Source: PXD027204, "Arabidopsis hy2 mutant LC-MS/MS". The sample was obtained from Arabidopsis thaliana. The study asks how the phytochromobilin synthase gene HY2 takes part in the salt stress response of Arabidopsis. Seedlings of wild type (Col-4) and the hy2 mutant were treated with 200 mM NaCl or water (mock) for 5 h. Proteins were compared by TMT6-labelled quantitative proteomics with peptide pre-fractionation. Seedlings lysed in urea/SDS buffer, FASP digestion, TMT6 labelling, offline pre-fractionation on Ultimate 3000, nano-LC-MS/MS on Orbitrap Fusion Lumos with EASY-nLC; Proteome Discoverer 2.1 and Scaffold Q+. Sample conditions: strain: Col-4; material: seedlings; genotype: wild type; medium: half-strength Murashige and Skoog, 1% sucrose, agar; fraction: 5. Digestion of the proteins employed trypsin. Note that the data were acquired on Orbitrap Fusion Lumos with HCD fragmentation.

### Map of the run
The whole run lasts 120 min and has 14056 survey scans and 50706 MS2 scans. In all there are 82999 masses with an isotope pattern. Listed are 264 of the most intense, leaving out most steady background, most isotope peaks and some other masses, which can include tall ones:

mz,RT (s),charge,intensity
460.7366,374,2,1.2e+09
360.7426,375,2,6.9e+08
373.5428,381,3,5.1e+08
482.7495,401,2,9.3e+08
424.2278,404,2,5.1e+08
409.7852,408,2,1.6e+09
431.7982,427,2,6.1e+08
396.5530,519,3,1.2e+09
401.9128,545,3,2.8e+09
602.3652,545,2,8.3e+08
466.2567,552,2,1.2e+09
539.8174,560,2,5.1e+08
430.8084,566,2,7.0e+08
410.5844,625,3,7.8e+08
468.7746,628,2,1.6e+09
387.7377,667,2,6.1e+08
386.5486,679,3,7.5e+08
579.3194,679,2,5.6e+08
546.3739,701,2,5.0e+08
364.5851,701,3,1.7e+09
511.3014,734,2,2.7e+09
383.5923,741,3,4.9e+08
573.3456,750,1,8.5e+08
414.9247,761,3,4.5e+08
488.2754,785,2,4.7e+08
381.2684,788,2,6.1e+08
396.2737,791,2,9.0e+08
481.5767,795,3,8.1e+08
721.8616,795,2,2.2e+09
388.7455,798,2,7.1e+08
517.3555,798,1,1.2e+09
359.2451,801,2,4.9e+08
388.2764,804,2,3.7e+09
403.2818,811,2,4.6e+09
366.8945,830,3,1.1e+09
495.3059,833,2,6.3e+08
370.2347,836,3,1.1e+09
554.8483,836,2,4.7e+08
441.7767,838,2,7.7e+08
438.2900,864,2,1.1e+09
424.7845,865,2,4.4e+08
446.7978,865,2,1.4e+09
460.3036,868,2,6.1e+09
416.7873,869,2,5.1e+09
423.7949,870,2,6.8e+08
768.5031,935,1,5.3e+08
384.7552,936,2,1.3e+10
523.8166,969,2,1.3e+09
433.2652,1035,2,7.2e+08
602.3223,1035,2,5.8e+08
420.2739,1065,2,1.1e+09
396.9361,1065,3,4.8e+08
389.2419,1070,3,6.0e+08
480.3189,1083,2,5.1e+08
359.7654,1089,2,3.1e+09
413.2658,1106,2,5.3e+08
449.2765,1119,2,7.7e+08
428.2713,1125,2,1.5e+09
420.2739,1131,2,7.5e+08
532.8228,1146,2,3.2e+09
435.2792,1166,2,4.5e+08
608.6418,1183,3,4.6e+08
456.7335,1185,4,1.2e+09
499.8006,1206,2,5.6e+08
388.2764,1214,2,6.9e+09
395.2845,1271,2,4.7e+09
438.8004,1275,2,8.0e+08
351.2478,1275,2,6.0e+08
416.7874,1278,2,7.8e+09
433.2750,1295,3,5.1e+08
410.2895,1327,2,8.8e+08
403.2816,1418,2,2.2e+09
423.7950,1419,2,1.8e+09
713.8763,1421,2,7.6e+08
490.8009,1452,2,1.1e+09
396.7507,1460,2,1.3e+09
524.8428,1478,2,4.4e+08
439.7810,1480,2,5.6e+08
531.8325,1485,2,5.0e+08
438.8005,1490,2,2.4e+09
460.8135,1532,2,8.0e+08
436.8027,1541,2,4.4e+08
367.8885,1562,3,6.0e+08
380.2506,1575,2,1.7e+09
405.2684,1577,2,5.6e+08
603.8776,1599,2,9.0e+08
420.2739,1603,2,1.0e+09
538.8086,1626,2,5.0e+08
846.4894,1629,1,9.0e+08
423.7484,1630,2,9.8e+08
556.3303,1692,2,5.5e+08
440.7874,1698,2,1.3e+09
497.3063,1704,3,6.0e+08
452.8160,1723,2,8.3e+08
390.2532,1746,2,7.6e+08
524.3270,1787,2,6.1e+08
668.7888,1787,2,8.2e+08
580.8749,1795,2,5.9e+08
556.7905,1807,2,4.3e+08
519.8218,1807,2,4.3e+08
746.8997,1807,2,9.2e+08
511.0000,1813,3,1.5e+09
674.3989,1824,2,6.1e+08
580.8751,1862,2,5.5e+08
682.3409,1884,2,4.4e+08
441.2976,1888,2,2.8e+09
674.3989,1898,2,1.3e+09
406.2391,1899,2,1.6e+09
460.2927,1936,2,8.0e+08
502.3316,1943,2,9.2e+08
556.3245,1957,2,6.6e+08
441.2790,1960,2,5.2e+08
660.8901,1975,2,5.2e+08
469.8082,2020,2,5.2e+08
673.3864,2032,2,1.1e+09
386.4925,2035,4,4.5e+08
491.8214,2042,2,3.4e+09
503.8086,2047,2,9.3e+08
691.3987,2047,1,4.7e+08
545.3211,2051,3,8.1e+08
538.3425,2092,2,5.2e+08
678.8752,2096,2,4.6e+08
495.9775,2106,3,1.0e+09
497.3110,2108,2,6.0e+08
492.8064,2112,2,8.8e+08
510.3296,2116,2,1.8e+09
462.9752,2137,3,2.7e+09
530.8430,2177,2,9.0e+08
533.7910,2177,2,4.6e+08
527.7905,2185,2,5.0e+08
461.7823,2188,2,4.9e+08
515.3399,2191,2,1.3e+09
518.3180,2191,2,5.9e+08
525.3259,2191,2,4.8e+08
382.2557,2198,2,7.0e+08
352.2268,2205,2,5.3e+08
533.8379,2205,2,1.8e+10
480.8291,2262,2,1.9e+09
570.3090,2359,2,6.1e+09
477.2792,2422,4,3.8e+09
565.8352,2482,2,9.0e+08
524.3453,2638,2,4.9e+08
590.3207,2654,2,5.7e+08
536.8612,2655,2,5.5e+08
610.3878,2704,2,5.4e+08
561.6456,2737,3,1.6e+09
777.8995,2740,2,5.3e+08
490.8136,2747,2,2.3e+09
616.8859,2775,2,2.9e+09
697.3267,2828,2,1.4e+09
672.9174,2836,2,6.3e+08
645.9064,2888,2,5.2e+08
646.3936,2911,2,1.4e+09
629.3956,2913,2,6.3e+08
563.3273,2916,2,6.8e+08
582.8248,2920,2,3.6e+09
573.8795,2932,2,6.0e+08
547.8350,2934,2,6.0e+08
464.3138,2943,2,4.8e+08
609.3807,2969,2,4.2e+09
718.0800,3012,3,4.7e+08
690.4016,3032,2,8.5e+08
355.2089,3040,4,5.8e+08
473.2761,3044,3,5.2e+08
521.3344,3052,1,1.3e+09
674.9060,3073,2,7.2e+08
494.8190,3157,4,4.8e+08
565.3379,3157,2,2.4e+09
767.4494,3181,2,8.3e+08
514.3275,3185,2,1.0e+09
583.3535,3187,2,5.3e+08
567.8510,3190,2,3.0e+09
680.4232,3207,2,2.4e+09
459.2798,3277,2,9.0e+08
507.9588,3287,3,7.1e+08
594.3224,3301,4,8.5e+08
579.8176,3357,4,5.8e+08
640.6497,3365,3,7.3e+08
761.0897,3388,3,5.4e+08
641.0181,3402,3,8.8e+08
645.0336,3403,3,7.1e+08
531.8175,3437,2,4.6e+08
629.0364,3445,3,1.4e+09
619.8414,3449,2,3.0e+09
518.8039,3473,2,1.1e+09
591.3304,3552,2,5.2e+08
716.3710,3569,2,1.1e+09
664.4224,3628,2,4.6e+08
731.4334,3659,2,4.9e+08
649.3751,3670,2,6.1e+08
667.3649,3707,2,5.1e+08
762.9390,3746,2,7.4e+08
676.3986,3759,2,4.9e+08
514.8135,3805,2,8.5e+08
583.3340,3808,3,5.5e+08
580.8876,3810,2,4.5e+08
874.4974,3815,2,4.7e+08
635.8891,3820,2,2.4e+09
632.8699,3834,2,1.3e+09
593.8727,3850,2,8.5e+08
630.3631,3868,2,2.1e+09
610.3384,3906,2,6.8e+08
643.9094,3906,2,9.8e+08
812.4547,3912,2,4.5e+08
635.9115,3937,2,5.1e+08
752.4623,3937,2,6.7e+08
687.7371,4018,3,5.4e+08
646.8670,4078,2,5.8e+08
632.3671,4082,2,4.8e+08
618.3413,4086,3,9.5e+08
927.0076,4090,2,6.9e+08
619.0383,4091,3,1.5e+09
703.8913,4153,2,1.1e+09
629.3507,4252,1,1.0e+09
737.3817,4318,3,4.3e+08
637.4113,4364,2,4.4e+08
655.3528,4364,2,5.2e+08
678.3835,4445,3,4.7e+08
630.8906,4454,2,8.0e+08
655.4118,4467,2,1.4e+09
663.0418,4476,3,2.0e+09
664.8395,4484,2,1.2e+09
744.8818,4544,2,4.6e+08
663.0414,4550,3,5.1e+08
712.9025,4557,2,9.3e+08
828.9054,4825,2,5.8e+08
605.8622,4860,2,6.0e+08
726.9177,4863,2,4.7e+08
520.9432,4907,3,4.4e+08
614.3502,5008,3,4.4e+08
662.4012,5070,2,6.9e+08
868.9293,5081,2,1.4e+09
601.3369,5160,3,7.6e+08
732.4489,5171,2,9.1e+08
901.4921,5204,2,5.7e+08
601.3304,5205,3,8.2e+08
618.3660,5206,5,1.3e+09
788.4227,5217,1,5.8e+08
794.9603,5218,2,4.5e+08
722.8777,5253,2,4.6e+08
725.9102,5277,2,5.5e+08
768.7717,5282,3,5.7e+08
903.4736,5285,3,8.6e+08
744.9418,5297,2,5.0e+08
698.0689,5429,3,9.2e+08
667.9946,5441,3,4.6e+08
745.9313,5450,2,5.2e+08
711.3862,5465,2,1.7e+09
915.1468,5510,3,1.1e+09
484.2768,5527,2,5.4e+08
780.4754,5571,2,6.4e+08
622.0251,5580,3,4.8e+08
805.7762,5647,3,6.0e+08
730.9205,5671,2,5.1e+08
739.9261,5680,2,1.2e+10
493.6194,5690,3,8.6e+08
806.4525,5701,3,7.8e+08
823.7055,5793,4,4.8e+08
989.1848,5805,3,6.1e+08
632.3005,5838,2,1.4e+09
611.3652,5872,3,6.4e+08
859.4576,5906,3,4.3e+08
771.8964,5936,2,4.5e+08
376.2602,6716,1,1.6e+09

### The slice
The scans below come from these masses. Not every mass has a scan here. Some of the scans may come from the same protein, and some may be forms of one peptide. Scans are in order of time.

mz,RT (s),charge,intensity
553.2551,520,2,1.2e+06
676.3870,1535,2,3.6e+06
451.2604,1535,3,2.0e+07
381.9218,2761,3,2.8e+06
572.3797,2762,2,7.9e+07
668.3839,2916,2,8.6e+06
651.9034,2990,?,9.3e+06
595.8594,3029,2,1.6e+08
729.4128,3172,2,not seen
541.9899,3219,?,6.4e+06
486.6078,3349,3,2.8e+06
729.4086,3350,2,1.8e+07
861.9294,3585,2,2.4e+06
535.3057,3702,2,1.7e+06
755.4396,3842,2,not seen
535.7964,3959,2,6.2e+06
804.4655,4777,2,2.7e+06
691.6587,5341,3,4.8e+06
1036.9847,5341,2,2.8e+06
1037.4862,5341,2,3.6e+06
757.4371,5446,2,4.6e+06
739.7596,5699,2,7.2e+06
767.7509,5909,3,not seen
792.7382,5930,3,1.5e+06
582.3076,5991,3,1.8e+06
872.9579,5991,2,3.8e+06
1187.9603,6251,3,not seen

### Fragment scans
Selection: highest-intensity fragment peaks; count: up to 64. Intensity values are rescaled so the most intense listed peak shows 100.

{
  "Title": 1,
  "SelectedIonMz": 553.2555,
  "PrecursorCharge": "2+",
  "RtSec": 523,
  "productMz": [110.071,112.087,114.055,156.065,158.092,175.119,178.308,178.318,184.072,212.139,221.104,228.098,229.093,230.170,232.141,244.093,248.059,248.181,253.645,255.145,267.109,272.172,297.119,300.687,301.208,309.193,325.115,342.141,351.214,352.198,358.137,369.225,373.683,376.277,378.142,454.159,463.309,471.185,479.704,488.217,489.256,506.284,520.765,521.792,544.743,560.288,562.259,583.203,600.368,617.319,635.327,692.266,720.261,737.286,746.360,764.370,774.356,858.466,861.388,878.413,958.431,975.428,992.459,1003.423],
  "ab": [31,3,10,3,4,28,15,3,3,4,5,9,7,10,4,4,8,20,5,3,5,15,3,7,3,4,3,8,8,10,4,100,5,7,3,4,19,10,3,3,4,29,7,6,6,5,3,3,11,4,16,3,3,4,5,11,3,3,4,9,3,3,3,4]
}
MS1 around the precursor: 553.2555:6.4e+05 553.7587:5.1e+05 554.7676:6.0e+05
Assignments:
mz,ion
175.119,y1
272.172,y2
369.225,y3
506.284,y4
253.645,y4++
635.327,y5
764.370,y6
878.413,y7
992.459,y8
114.055,b1
228.098,b2
342.141,b3
471.185,b4
737.286,b6
158.092,y1-NH3
255.145,y2-NH3
351.214,y3-H2O
352.198,y3-NH3
489.256,y4-NH3
617.319,y5-H2O
746.360,y6-H2O
373.683,y6-H2O++
861.388,y7-NH3
975.428,y8-NH3
488.217,y8-NH3++
325.115,b3-NH3
454.159,b4-NH3
583.203,b5-NH3
720.261,b6-NH3
544.743,p-NH3++
229.093,NN internal
244.093,NE internal
267.109,EH internal
358.137,NNE internal
110.071,imm H
112.087,imm R-NH3
Top hit: [Acetyl]-ANNEEHPPR
Confidence: firm, 99%
Other candidates: -
Protein: ATG8-interacting protein 1 (ATI1, O82775)

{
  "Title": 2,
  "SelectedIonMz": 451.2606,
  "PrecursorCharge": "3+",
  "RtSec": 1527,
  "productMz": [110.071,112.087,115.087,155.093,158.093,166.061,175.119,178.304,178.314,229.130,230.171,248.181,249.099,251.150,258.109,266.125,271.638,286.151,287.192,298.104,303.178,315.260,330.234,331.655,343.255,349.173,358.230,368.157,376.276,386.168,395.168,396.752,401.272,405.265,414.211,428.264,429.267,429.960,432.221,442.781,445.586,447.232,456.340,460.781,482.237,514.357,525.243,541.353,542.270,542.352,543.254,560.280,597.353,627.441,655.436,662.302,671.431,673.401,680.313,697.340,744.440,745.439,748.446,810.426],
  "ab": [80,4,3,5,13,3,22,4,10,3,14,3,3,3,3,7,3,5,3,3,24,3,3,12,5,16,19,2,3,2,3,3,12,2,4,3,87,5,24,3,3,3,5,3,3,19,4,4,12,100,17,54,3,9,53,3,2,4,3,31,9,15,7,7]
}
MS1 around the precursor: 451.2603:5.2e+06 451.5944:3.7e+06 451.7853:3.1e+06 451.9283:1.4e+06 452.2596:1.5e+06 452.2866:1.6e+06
Assignments:
mz,ion
175.119,y1
303.178,y3
432.221,y4
560.280,y5
697.340,y6
349.173,y6++
810.426,y7
287.192,b1
358.230,b2
429.267,b3
542.352,b4
655.436,b5
396.752,b6++
460.781,b7++
158.093,y1-NH3
229.130,y2-NH3
286.151,y3-NH3
414.211,y4-H2O
542.270,y5-H2O
543.254,y5-NH3
271.638,y5-H2O++
680.313,y6-NH3
330.234,a2
401.272,a3
514.357,a4
627.441,a5
445.586,p-NH3+++
251.150,LH internal
258.109,QE internal
266.125,HQ internal
386.168,QEGA internal
395.168,HQE internal
110.071,imm H
112.087,imm R-NH3
230.171,tag ion
Top hit: [TMT6plex]-GAALLHQEGAR
Confidence: firm, 99%
Other candidates: -
Protein: Ribose-phosphate pyrophosphokinase 1, chloroplastic (PRS1, Q42581) (or a close relative)

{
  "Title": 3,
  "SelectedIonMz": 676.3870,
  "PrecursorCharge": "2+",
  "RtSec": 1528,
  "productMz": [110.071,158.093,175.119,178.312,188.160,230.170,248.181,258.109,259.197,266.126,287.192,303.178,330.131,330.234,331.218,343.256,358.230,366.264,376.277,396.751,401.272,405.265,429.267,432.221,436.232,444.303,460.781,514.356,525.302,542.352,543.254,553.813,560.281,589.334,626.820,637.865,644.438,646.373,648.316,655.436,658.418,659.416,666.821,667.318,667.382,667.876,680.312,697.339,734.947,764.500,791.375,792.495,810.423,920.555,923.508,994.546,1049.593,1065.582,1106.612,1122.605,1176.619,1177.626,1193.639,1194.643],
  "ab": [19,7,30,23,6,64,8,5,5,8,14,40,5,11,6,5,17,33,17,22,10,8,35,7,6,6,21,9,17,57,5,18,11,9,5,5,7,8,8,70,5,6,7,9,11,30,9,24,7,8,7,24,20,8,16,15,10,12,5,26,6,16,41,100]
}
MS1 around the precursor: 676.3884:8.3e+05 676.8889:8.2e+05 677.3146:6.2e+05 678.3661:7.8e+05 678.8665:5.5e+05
The same neutral mass as scan 2, in a different charge state and at about the same time. Shared peaks include that scan's b6++, b7++, y1, y3, y4, y5, y6 and y7.
Assignments:
mz,ion
175.119,y1
303.178,y3
432.221,y4
560.281,y5
697.339,y6
810.423,y7
923.508,y8
994.546,y9
1065.582,y10
287.192,b1
358.230,b2
429.267,b3
542.352,b4
655.436,b5
792.495,b6
396.751,b6++
920.555,b7
460.781,b7++
1049.593,b8
525.302,b8++
1106.612,b9
553.813,b9++
589.334,b10++
158.093,y1-NH3
543.254,y5-NH3
680.312,y6-NH3
259.197,a1
330.234,a2
401.272,a3
514.356,a4
764.500,a6
667.382,p-H2O++
667.876,p-NH3++
258.109,QE internal
266.126,HQ internal
110.071,imm H
230.170,tag ion
Top hit: [TMT6plex]-GAALLHQEGAR
Confidence: firm, 99%
Other candidates: -
Protein: Ribose-phosphate pyrophosphokinase 1, chloroplastic (PRS1, Q42581) (or a close relative)

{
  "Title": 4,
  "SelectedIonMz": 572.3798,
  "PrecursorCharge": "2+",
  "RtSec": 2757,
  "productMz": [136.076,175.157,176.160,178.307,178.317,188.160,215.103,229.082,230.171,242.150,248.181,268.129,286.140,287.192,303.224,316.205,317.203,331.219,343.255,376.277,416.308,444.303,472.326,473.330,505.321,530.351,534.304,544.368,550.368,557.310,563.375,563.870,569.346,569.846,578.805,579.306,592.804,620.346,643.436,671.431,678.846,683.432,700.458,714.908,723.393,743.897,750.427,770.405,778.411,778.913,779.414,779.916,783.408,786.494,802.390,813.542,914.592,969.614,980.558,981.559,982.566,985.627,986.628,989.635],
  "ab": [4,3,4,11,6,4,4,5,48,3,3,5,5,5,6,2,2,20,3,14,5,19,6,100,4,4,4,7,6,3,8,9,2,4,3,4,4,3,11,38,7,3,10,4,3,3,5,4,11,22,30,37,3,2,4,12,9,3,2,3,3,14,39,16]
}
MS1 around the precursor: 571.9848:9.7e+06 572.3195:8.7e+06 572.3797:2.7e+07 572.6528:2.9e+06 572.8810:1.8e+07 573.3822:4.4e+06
Assignments:
mz,ion
376.277,y1
473.330,y2
544.368,y3
643.436,y4
700.458,y5
813.542,y6
331.219,b1
444.303,b2
671.431,b5
683.432,y5-NH3
303.224,a1
416.308,a2
563.375,p-H2O++
563.870,p-NH3++
230.171,tag ion
Top hit: [TMT6plex]-TLGVAPK[TMT6plex]
Confidence: good, 90%
Other candidates: -
Protein: Uncharacterized protein (Q570W7)

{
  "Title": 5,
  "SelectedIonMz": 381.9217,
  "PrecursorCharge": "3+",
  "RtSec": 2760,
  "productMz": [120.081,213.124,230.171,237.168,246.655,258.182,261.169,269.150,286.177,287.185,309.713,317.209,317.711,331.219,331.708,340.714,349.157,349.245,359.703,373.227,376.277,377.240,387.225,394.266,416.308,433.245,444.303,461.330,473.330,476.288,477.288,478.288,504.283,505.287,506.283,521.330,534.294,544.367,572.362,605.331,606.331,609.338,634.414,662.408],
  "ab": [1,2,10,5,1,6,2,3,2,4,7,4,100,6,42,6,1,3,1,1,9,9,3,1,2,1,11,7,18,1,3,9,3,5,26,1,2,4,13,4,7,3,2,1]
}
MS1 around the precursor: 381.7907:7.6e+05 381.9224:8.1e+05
Same neutral mass as scan 4, in a different charge state and at about the same time. Shared peaks include scan 4's b1, b2, y1, y2 and y3.
Assignments:
mz,ion
376.277,y1
473.330,y2
237.168,y2++
544.367,y3
331.219,b1
444.303,b2
416.308,a2
230.171,tag ion
Top hit: [TMT6plex]-TLGVAPK[TMT6plex]
Confidence: tentative, 60%
Other candidates: something else [tentative, 40%]
Protein: Uncharacterized protein (Q570W7), if the peptide is right

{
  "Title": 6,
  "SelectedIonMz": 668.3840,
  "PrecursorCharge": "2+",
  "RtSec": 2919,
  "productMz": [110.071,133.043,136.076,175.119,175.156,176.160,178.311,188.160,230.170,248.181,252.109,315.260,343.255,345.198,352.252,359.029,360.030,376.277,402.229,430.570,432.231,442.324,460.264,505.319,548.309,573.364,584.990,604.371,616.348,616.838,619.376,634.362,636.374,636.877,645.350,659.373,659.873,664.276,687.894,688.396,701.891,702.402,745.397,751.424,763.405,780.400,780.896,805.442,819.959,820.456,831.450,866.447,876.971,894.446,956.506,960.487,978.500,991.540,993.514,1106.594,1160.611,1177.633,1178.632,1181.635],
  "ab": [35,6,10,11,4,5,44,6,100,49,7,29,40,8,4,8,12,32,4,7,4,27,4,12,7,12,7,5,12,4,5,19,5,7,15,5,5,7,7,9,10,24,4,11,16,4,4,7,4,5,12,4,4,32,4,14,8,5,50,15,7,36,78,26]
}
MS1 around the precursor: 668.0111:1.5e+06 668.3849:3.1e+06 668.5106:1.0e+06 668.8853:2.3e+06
Assignments:
mz,ion
376.277,y1
505.319,y2
634.362,y3
763.405,y4
894.446,y5
993.514,y6
343.255,b1
442.324,b2
573.364,b3
702.402,b4
831.450,b5
960.487,b6
616.348,y3-H2O
745.397,y4-H2O
315.260,a1
659.373,p-H2O++
659.873,p-NH3++
230.170,tag ion
Top hit: [TMT6plex]-IVMEEEK[TMT6plex]
Confidence: firm, 99%
Other candidates: -
Protein: Ubiquitin carboxyl-terminal hydrolase 2 (UCH2, O04482) (or a close relative)

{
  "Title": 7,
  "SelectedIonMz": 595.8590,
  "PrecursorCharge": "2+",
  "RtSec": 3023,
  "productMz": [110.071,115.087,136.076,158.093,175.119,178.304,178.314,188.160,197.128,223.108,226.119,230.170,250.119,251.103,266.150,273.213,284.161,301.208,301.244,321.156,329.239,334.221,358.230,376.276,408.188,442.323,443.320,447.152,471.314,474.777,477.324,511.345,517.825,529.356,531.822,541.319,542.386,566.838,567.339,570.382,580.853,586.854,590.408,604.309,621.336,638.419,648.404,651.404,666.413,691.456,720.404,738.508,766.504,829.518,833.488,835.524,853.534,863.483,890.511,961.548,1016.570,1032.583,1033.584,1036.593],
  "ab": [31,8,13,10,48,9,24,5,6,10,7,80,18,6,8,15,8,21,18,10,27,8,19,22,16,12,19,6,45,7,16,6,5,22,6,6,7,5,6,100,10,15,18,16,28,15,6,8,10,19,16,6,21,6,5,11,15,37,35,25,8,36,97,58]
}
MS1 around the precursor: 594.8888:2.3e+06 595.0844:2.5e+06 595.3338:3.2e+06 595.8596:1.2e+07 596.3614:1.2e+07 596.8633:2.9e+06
Assignments:
mz,ion
175.119,y1
621.336,y5
720.404,y6
833.488,y7
890.511,y8
301.208,b1
358.230,b2
471.314,b3
570.382,b4
766.504,b6
853.534,b7
158.093,y1-NH3
321.156,y2-NH3
408.188,y3-NH3
604.309,y5-NH3
835.524,b7-H2O
273.213,a1
443.320,a3
542.386,a4
738.508,a6
586.854,p-H2O++
266.150,PVS-H2O internal
284.161,PVS internal
136.076,imm Y
230.170,tag ion
Top hit: [TMT6plex]-AGIVPVSYR
Confidence: firm, 99%
Other candidates: -
Protein: Expansin-A3 (EXPA3, O80932) (or a close relative)

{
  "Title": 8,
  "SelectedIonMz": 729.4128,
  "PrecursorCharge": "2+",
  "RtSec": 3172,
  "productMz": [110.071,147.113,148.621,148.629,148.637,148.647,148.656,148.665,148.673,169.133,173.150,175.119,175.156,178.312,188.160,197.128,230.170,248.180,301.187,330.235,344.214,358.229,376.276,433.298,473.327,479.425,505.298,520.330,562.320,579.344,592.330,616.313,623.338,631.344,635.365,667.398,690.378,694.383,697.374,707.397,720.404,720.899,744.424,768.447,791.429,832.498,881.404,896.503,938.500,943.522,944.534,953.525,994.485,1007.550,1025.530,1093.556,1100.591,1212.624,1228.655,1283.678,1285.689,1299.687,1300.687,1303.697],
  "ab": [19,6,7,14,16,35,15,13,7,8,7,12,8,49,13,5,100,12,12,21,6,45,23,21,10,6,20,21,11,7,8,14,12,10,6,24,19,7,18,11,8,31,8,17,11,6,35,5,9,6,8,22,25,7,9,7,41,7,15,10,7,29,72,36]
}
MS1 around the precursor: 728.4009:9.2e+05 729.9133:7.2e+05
Assignments:
mz,ion
376.276,y1
433.298,y2
520.330,y3
667.398,y4
768.447,y5
896.503,y6
953.525,y7
1100.591,y8
358.229,b1
505.298,b2
562.320,b3
690.378,b4
791.429,b5
938.500,b6
1025.530,b7
330.235,a1
720.404,p-H2O++
720.899,p-NH3++
230.170,tag ion
Top hit: [TMT6plex]-QFGQTFSGK[TMT6plex]
Confidence: firm, 99%
Other candidates: -
Protein: Expansin-A3 (EXPA3, O80932)

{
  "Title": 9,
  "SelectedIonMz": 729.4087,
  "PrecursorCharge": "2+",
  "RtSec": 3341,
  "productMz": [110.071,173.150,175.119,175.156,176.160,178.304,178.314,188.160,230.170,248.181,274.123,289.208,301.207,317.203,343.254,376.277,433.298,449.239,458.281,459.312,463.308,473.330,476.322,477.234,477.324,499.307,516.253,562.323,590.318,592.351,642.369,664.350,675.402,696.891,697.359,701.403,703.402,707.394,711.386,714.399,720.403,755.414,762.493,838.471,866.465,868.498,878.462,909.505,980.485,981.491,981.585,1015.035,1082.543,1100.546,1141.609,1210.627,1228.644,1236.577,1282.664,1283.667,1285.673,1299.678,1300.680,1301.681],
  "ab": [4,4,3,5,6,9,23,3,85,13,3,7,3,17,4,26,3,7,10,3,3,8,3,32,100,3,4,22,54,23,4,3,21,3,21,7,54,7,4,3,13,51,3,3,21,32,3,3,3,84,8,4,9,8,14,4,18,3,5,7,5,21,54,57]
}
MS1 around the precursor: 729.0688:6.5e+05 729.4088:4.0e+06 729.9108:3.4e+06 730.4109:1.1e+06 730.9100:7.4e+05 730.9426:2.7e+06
Assignments:
mz,ion
376.277,y1
477.324,y2
592.351,y3
755.414,y4
868.498,y5
981.585,y6
1141.609,y7
317.203,b1
477.234,b2
590.318,b3
703.402,b4
866.465,b5
981.491,b6
1082.543,b7
459.312,y2-H2O
289.208,a1
449.239,a2
562.323,a3
675.402,a4
838.471,a5
720.403,p-H2O++
274.123,C[Carbamidomethyl]L internal
230.170,tag ion
Top hit: [TMT6plex]-SC[Carbamidomethyl]LIYDTK[TMT6plex]
Confidence: firm, 99%
Other candidates: -
Protein: Protein LURP-one-related 12 (At3g15810, Q9LVZ8)

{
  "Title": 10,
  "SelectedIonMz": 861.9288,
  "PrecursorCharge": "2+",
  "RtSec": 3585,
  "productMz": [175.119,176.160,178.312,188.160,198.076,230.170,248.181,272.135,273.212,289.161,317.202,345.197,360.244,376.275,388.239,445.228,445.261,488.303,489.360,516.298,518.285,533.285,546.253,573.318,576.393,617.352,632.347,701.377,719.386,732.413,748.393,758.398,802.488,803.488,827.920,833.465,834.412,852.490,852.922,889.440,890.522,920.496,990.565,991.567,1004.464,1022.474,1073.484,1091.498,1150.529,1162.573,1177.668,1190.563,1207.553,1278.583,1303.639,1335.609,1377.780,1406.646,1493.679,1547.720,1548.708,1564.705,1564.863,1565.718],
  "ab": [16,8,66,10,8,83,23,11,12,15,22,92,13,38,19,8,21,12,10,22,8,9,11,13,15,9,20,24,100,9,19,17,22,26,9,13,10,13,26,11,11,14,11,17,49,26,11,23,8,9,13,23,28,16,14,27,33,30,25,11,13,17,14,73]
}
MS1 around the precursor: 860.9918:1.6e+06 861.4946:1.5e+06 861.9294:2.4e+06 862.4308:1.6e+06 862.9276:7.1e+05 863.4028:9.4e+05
Assignments:
mz,ion
175.119,y1
289.161,y3
533.285,y5
632.347,y6
719.386,y7
834.412,y8
1022.474,y10
1150.529,y11
1207.553,y12
1278.583,y13
1335.609,y14
1406.646,y15
317.202,b1
388.239,b2
445.261,b3
516.298,b4
573.318,b5
701.377,b6
758.398,b7
889.440,b8
1004.464,b9
1091.498,b10
1190.563,b11
1303.639,b12
272.135,y3-NH3
1073.484,b10-H2O
360.244,a2
488.303,a4
1162.573,a11
852.922,p-H2O++
230.170,tag ion
Top hit: [TMT6plex]-SAGAGQGMDSVLMGGR
Confidence: firm, 99%
Other candidates: -
Protein: Protein transport protein SEC23 D (SEC23D, Q9ZQH3)

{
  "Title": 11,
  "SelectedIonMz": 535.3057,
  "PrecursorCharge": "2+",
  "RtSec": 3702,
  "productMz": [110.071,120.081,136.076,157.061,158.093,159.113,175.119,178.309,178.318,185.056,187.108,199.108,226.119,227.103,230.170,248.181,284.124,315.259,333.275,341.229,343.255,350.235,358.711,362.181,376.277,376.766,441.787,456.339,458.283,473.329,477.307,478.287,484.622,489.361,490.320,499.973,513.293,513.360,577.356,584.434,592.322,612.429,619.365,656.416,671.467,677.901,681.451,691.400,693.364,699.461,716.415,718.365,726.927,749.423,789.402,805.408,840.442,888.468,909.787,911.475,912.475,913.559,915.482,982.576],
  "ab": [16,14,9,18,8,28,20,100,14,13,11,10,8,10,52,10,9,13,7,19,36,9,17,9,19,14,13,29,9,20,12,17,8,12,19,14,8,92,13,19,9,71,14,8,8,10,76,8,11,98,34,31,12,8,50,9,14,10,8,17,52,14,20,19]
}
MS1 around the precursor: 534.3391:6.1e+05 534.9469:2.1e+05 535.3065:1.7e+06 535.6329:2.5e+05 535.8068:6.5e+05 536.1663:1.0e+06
Assignments:
mz,ion
175.119,y1
592.322,y5
693.364,y6
478.287,b2
577.356,b3
691.400,b4
158.093,y1-NH3
362.181,y3-NH3
120.081,imm F
230.170,tag ion
Top hit: [TMT6plex]-FTVNGFR
Confidence: good, 85%
Other candidates: something else [speculative, 15%]
Protein: Expansin-A3 (EXPA3, O80932)
Likely also present: [TMT6plex]-LDMEAVPENK[TMT6plex], charge 3, m/z 535.30; its peaks: y1 376.277, b2 458.283, y2 490.320, y3 619.365, y4 716.415, b4 718.365, b5 789.402, b6 888.468

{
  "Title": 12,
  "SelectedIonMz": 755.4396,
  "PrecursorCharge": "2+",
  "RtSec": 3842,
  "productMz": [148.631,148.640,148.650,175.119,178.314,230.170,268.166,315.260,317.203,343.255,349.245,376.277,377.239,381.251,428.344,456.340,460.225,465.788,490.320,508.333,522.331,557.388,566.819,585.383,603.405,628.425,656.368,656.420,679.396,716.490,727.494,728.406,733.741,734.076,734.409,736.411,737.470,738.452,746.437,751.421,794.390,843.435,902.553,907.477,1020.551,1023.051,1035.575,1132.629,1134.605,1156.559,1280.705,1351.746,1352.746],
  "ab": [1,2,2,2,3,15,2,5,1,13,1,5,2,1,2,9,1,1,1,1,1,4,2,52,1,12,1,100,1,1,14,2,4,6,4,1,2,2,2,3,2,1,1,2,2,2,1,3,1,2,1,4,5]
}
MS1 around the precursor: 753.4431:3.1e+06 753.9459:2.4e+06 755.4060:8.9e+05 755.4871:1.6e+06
Assignments:
mz,ion
376.277,y1
490.320,y2
603.405,y3
716.490,y4
902.553,y6
317.203,b1
794.390,b6
907.477,b7
1020.551,b8
1134.605,b9
746.437,p-H2O++
230.170,tag ion
Top hit: [TMT6plex]-SAGYGELLNK[TMT6plex]
Confidence: good, 90%
Other candidates: -
Protein: Small ribosomal subunit protein mL104 (rPPR9) (PNM1, Q9FME4)

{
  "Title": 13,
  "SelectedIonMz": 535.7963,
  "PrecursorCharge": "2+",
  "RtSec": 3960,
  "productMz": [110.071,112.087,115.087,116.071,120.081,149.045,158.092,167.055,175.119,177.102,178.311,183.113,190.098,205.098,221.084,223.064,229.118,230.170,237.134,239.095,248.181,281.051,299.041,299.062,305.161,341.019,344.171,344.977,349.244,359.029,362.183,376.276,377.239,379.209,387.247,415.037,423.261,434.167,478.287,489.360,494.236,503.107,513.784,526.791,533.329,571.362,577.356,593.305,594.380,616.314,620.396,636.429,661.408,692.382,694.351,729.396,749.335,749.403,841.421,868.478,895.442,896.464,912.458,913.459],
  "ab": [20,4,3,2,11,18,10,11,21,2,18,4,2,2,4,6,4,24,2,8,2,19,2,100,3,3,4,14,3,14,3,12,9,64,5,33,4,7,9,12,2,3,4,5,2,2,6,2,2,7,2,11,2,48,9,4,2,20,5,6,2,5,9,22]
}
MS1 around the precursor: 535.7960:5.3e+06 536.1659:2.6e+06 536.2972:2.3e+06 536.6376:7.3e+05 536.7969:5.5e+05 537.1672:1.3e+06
Against scan 11, this peptide measures about 0.98 Da heavier. Shared peaks include scan 11's b2, b3 and y1. Shifted by that mass: scan 11's b4 to 692.382, y5 to 593.305, y6 to 694.351.
Assignments:
mz,ion
175.119,y1
379.209,y3
494.236,y4
593.305,y5
694.351,y6
377.239,b1
478.287,b2
577.356,b3
692.382,b4
749.403,b5
158.092,y1-NH3
305.161,y2-NH3
362.183,y3-NH3
349.244,a1
526.791,p-H2O++
112.087,imm R-NH3
120.081,imm F
230.170,tag ion
Top hit: [TMT6plex]-FTVN[Deamidated]GFR
Confidence: firm, 99%
Other candidates: -
Protein: Expansin-A3 (EXPA3, O80932)

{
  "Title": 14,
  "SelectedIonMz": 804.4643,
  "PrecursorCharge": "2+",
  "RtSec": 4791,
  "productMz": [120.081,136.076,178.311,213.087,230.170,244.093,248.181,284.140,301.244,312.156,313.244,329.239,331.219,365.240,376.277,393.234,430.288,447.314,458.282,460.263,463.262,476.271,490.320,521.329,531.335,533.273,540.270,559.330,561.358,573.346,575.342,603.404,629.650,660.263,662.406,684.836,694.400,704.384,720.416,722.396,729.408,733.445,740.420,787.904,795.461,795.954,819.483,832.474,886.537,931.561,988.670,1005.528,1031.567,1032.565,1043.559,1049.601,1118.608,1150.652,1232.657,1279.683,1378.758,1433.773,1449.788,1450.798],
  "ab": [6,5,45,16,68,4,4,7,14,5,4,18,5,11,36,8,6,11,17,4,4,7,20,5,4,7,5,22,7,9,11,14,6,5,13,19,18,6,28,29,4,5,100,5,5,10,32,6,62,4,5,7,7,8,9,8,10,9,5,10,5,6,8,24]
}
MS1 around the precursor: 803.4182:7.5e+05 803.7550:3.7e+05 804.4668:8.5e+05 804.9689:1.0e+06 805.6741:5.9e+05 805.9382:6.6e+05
Assignments:
mz,ion
376.277,y1
490.320,y2
603.404,y3
886.537,y5
1049.601,y6
1150.652,y7
1279.683,y8
329.239,b1
458.282,b2
559.330,b3
722.396,b4
1005.528,b6
1118.608,b7
1232.657,b8
1032.565,y6-NH3
704.384,b4-H2O
301.244,a1
430.288,a2
531.335,a3
694.400,a4
795.461,p-H2O++
795.954,p-NH3++
136.076,imm Y
230.170,tag ion
Top hit: [TMT6plex]-VETYPWINK[TMT6plex]
Confidence: firm, 99%
Other candidates: -
Protein: AIG2-like protein B (AIG2LB, Q9FIX1)
Likely also present: [TMT6plex]-ETLFVPDVSSAGDEATNAK[TMT6plex], charge 3, m/z 803.76; its peaks: y2 447.314, b2 460.263, y3 561.358, b3 573.346, y4 662.406, b4 720.416, y5 733.445, b5 819.483, b7 1031.567

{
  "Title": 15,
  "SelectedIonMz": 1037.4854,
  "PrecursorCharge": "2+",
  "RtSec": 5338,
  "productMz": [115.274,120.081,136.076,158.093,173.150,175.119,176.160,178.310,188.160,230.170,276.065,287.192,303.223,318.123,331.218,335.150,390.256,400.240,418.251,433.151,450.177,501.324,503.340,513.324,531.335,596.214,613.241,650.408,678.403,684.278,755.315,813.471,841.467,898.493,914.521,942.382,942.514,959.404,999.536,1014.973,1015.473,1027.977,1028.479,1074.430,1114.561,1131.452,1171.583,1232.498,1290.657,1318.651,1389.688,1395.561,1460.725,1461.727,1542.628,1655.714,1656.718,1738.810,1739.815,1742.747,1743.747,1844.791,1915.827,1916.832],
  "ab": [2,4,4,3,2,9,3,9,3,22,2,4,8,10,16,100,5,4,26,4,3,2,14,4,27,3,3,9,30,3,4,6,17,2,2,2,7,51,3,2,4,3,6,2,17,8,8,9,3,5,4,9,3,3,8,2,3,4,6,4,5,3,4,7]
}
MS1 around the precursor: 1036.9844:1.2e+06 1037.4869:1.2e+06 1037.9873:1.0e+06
Assignments:
mz,ion
175.119,y1
335.150,y2
450.177,y3
613.241,y4
684.278,y5
755.315,y6
959.404,y8
1074.430,y9
1131.452,y10
1232.498,y11
1395.561,y12
1542.628,y13
1655.714,y14
1742.747,y15
331.218,b1
418.251,b2
531.335,b3
678.403,b4
841.467,b5
942.514,b6
999.536,b7
1114.561,b8
1171.583,b9
1318.651,b10
1389.688,b11
1460.725,b12
1738.810,b14
158.093,y1-NH3
318.123,y2-NH3
433.151,y3-NH3
596.214,y4-NH3
942.382,y8-NH3
400.240,b2-H2O
513.324,b3-H2O
303.223,a1
390.256,a2
503.340,a3
650.408,a4
813.471,a5
914.521,a6
1290.657,a10
1027.977,p-H2O++
1028.479,p-NH3++
276.065,DC[Carbamidomethyl] internal
120.081,imm F
136.076,imm Y
230.170,tag ion
1461.727,b12 isotope
1656.718,y14 isotope
1739.815,b14 isotope
1743.747,y15 isotope
Top hit: [TMT6plex]-TSLFYTGDGFAAYDC[Carbamidomethyl]R isolated at M+1
Confidence: firm, 99%
Other candidates: -
Protein: Protein LURP-one-related 12 (At3g15810, Q9LVZ8)

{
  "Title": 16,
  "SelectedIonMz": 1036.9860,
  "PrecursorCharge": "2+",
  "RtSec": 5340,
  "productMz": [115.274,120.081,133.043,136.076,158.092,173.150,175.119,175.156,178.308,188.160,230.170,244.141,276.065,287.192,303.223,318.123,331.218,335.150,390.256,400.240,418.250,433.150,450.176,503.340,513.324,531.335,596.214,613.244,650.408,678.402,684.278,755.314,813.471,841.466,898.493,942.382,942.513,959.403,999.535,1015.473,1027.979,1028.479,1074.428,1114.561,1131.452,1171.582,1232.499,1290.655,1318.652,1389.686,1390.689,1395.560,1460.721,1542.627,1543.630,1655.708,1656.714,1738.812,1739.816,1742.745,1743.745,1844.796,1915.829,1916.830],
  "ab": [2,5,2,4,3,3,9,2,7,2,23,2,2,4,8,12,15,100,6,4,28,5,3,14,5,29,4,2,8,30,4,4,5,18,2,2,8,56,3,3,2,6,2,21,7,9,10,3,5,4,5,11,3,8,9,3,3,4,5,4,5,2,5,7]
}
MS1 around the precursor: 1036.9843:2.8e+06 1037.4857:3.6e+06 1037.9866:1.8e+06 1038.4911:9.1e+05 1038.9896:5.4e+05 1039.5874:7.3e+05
Assignments:
mz,ion
175.119,y1
335.150,y2
450.176,y3
613.244,y4
684.278,y5
755.314,y6
959.403,y8
1074.428,y9
1131.452,y10
1232.499,y11
1395.560,y12
1542.627,y13
1655.708,y14
1742.745,y15
331.218,b1
418.250,b2
531.335,b3
678.402,b4
841.466,b5
942.513,b6
999.535,b7
1114.561,b8
1171.582,b9
1318.652,b10
1389.686,b11
1460.721,b12
1738.812,b14
158.092,y1-NH3
318.123,y2-NH3
433.150,y3-NH3
596.214,y4-NH3
942.382,y8-NH3
400.240,b2-H2O
513.324,b3-H2O
303.223,a1
390.256,a2
503.340,a3
650.408,a4
813.471,a5
1290.655,a10
1027.979,p-H2O++
1028.479,p-NH3++
276.065,DC[Carbamidomethyl] internal
120.081,imm F
133.043,imm C(cam)
136.076,imm Y
230.170,tag ion
1390.689,b11 isotope
1543.630,y13 isotope
1656.714,y14 isotope
1739.816,b14 isotope
1743.745,y15 isotope
Top hit: [TMT6plex]-TSLFYTGDGFAAYDC[Carbamidomethyl]R
Confidence: firm, 99%
Other candidates: -
Protein: Protein LURP-one-related 12 (At3g15810, Q9LVZ8)

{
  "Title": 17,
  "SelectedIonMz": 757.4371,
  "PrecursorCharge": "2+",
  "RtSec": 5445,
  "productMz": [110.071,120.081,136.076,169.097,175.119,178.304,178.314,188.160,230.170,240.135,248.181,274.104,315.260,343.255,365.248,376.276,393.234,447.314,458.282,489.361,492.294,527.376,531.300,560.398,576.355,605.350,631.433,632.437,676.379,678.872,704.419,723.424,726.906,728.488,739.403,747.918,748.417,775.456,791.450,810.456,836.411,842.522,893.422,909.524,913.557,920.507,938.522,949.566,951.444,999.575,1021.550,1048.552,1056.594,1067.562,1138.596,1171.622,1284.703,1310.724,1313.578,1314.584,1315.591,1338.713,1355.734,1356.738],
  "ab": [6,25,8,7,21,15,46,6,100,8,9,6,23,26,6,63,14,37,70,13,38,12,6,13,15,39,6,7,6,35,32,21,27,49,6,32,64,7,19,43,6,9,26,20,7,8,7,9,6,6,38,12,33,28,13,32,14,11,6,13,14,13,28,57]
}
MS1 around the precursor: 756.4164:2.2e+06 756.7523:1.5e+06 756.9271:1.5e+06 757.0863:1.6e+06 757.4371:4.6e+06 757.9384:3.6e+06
Assignments:
mz,ion
376.276,y1
447.314,y2
576.355,y3
723.424,y4
810.456,y5
909.524,y6
1056.594,y7
1171.622,y8
343.255,b1
458.282,b2
605.350,b3
704.419,b4
791.450,b5
938.522,b6
1067.562,b7
1138.596,b8
920.507,b6-H2O
315.260,a1
120.081,imm F
230.170,tag ion
Top hit: [TMT6plex]-IDFVSFEAK[TMT6plex]
Confidence: firm, 99%
Other candidates: -
Protein: Vacuolar membrane protease (At5g20655, Q0WVZ7)

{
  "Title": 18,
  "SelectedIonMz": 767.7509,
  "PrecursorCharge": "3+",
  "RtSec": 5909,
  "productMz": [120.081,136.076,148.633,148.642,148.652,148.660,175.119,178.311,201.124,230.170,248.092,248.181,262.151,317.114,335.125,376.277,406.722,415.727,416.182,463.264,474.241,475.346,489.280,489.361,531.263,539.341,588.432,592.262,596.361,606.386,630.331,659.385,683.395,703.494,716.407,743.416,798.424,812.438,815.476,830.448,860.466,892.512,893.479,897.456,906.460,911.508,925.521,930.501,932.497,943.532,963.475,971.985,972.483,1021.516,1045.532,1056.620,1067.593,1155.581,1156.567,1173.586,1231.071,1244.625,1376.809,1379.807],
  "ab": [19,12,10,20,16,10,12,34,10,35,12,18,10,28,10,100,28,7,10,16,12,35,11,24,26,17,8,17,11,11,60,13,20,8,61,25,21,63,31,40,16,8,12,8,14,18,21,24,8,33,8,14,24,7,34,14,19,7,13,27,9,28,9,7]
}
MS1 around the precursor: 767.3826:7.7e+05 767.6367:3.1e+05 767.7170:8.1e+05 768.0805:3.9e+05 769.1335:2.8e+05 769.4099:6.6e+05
Assignments:
mz,ion
175.119,y1
262.151,y2
489.280,y4
659.385,y6
716.407,y7
815.476,y8
930.501,y9
1045.532,y10
1173.586,y11
1244.625,y12
531.263,b3
630.331,b4
743.416,b5
830.448,b6
943.532,b7
1056.620,b8
1155.581,y11-H2O
1156.567,y11-NH3
812.438,b6-H2O
925.521,b7-H2O
201.124,IS internal
230.170,tag ion
Top hit: [TMT6plex]-DADVISLLAQDDVGGLQVSR isolated at M+1
Confidence: firm, 99%
Other candidates: -
Protein: 2-oxoglutarate (2OG) and Fe(II)-dependent oxygenase superfamily protein (2-OXOGLUTARATE, Q9LJ65)

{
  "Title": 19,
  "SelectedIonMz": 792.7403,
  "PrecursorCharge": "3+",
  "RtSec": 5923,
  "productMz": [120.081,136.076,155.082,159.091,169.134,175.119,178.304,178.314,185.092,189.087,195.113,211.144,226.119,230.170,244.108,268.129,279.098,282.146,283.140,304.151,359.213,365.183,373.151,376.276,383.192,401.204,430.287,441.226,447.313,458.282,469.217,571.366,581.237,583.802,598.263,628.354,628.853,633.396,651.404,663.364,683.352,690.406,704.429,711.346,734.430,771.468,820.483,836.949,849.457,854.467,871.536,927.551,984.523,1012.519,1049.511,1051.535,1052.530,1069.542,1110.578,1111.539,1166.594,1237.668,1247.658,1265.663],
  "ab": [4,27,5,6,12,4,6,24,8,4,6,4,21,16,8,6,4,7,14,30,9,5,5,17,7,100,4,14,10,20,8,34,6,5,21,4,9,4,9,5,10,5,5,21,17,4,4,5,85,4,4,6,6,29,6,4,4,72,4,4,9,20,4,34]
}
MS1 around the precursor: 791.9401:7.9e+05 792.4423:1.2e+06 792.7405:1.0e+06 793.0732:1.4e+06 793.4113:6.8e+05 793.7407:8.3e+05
Assignments:
mz,ion
304.151,y3
401.204,y4
1111.539,y10
359.213,b1
458.282,b2
571.366,b3
734.430,b4
849.457,b5
1012.519,b6
1069.542,b7
1166.594,b8
1265.663,b9
189.087,y2-H2O
383.192,y4-H2O
1051.535,b7-H2O
1247.658,b9-H2O
430.287,a2
984.523,a6
1237.668,a9
155.082,GP internal
185.092,PS internal
195.113,PP internal
211.144,LP internal
226.119,PQ internal
244.108,GW internal
279.098,YD internal
282.146,PPS internal
283.140,PQG internal
373.151,GWE internal
469.217,PQGW internal
598.263,PQGWE internal
711.346,PQGWEL internal
136.076,imm Y
159.091,imm W
230.170,tag ion
1052.530,b7-H2O isotope
Top hit: [TMT6plex]-EVIYDYGPVPQGWELPPST
Confidence: firm, 99%
Other candidates: -
Protein: Delta-1-pyrroline-5-carboxylate dehydrogenase 12A1, mitochondrial (ALDH12A1, Q8VZC3)

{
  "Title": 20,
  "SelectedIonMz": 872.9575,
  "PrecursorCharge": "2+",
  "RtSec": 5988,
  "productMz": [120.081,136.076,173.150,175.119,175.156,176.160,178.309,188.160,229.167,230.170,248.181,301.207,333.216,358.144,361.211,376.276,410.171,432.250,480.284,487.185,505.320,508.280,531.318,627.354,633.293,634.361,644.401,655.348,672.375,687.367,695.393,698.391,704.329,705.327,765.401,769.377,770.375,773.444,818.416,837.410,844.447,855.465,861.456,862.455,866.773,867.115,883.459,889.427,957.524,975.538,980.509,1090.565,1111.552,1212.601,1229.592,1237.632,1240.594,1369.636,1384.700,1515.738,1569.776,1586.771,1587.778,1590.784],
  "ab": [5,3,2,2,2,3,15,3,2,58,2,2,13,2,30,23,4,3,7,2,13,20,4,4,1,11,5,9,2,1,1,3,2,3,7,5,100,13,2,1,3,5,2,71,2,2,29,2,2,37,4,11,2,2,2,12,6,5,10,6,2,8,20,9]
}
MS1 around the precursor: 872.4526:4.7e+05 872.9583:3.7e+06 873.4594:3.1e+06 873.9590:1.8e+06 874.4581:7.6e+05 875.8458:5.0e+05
Assignments:
mz,ion
376.276,y1
505.320,y2
634.361,y3
765.401,y4
862.455,y5
975.538,y6
1090.565,y7
1237.632,y8
1384.700,y9
361.211,b1
508.280,b2
655.348,b3
770.375,b4
883.459,b5
980.509,b6
1111.552,b7
1240.594,b8
1369.636,b9
844.447,y5-H2O
957.524,y6-H2O
333.216,a1
480.284,a2
627.354,a3
855.465,a5
1212.601,a8
358.144,PME internal
410.171,FFD internal
487.185,PMEE internal
120.081,imm F
230.170,tag ion
Top hit: [TMT6plex]-MFFDLPMEEK[TMT6plex]
Confidence: firm, 99%
Other candidates: -
Protein: 2-oxoglutarate (2OG) and Fe(II)-dependent oxygenase superfamily protein (2-OXOGLUTARATE, Q9LJ65)

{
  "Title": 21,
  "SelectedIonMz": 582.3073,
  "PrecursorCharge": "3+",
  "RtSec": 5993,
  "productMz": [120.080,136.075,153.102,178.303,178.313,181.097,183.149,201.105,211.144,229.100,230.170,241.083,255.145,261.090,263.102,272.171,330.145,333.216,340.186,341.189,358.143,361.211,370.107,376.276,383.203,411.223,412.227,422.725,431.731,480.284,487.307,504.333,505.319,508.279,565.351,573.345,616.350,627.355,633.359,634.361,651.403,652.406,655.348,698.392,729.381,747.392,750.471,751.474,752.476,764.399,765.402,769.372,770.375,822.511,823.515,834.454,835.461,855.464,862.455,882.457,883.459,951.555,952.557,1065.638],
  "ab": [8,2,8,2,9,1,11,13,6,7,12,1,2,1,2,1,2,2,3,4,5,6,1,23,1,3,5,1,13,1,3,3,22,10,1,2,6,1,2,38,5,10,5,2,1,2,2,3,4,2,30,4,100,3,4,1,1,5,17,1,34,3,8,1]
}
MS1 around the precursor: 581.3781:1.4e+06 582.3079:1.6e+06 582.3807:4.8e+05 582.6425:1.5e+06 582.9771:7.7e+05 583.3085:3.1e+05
Same neutral mass as scan 20, in a different charge state and at about the same time. The peaks in common include that scan's b3, b4, b5, y1, y2, y3, y4 and y5.
Assignments:
mz,ion
376.276,y1
505.319,y2
634.361,y3
765.402,y4
383.203,y4++
862.455,y5
431.731,y5++
361.211,b1
508.279,b2
655.348,b3
770.375,b4
883.459,b5
487.307,y2-H2O
616.350,y3-H2O
747.392,y4-H2O
422.725,y5-H2O++
333.216,a1
480.284,a2
627.355,a3
855.464,a5
183.149,LP-CO internal
201.105,PM-CO internal
211.144,LP internal
229.100,PM internal
261.090,ME internal
263.102,FD internal
358.143,PME internal
120.080,imm F
230.170,tag ion
Top hit: [TMT6plex]-MFFDLPMEEK[TMT6plex]
Confidence: firm, 99%
Other candidates: -
Protein: 2-oxoglutarate (2OG) and Fe(II)-dependent oxygenase superfamily protein (2-OXOGLUTARATE, Q9LJ65)

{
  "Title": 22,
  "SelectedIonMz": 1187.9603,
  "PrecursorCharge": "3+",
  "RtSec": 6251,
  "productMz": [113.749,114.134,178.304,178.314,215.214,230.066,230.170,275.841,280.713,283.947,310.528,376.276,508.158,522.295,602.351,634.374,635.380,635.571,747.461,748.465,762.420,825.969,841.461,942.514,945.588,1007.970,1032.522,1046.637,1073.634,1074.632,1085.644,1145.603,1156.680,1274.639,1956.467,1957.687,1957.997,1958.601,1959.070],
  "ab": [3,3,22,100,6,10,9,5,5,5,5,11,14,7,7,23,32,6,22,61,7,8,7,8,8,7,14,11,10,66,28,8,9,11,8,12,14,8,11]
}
Assignments: none made
Top hit: no confident match

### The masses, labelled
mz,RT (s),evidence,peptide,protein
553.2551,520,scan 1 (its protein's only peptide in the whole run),[Acetyl]-ANNEEHPPR,ATI1 (rests on one peptide)
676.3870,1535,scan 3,[TMT6plex]-GAALLHQEGAR,PRS1 (or a close relative)
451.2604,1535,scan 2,[TMT6plex]-GAALLHQEGAR,PRS1 (or a close relative)
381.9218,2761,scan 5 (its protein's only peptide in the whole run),[TMT6plex]-TLGVAPK[TMT6plex] (uncertain),"Uncharacterized protein (Q570W7), if the peptide is right (rests on one peptide)"
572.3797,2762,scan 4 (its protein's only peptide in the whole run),[TMT6plex]-TLGVAPK[TMT6plex],Uncharacterized protein (Q570W7) (rests on one peptide)
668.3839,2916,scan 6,[TMT6plex]-IVMEEEK[TMT6plex],UCH2 (or a close relative)
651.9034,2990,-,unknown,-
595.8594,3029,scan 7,[TMT6plex]-AGIVPVSYR,EXPA3 (or a close relative)
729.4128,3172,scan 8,[TMT6plex]-QFGQTFSGK[TMT6plex],EXPA3
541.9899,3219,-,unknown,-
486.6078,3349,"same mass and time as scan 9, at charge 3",[TMT6plex]-SC[Carbamidomethyl]LIYDTK[TMT6plex],At3g15810
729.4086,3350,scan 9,[TMT6plex]-SC[Carbamidomethyl]LIYDTK[TMT6plex],At3g15810
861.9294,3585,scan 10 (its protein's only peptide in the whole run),[TMT6plex]-SAGAGQGMDSVLMGGR,SEC23D (rests on one peptide)
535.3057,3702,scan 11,[TMT6plex]-FTVNGFR,EXPA3
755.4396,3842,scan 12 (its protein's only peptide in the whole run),[TMT6plex]-SAGYGELLNK[TMT6plex],PNM1 (rests on one peptide)
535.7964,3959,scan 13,[TMT6plex]-FTVN[Deamidated]GFR,EXPA3
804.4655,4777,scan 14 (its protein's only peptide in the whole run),[TMT6plex]-VETYPWINK[TMT6plex],AIG2LB (rests on one peptide)
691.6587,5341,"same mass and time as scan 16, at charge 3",[TMT6plex]-TSLFYTGDGFAAYDC[Carbamidomethyl]R,At3g15810
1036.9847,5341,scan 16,[TMT6plex]-TSLFYTGDGFAAYDC[Carbamidomethyl]R,At3g15810
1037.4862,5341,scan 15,[TMT6plex]-TSLFYTGDGFAAYDC[Carbamidomethyl]R isolated at M+1,At3g15810
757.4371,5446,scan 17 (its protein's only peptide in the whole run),[TMT6plex]-IDFVSFEAK[TMT6plex],Vacuolar membrane protease (Q0WVZ7) (rests on one peptide)
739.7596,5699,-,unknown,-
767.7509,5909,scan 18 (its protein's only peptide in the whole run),[TMT6plex]-DADVISLLAQDDVGGLQVSR isolated at M+1,2-OXOGLUTARATE (rests on one peptide)
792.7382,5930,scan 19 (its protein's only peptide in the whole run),[TMT6plex]-EVIYDYGPVPQGWELPPST,ALDH12A1 (rests on one peptide)
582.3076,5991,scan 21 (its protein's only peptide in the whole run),[TMT6plex]-MFFDLPMEEK[TMT6plex],2-OXOGLUTARATE (rests on one peptide)
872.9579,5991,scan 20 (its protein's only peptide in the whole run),[TMT6plex]-MFFDLPMEEK[TMT6plex],2-OXOGLUTARATE (rests on one peptide)
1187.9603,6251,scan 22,unknown,-

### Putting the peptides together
- Scans 7, 8, 11 and 13: 3 peptides of Expansin-A3 (EXPA3, O80932). These scans cover residues 151-159, 171-177 and 250-258 of its 262 residues. 1 of the peptides could also come from a close relative.
- Scans 9, 15 and 16: 2 peptides of Protein LURP-one-related 12 (At3g15810, Q9LVZ8). These scans cover residues 38-53 and 147-154 of its 220 residues.
- Scans 18, 20 and 21: 2 peptides of 2-oxoglutarate (2OG) and Fe(II)-dependent oxygenase superfamily protein (2-OXOGLUTARATE, Q9LJ65). These scans cover residues 80-89 and 219-238 of its 349 residues.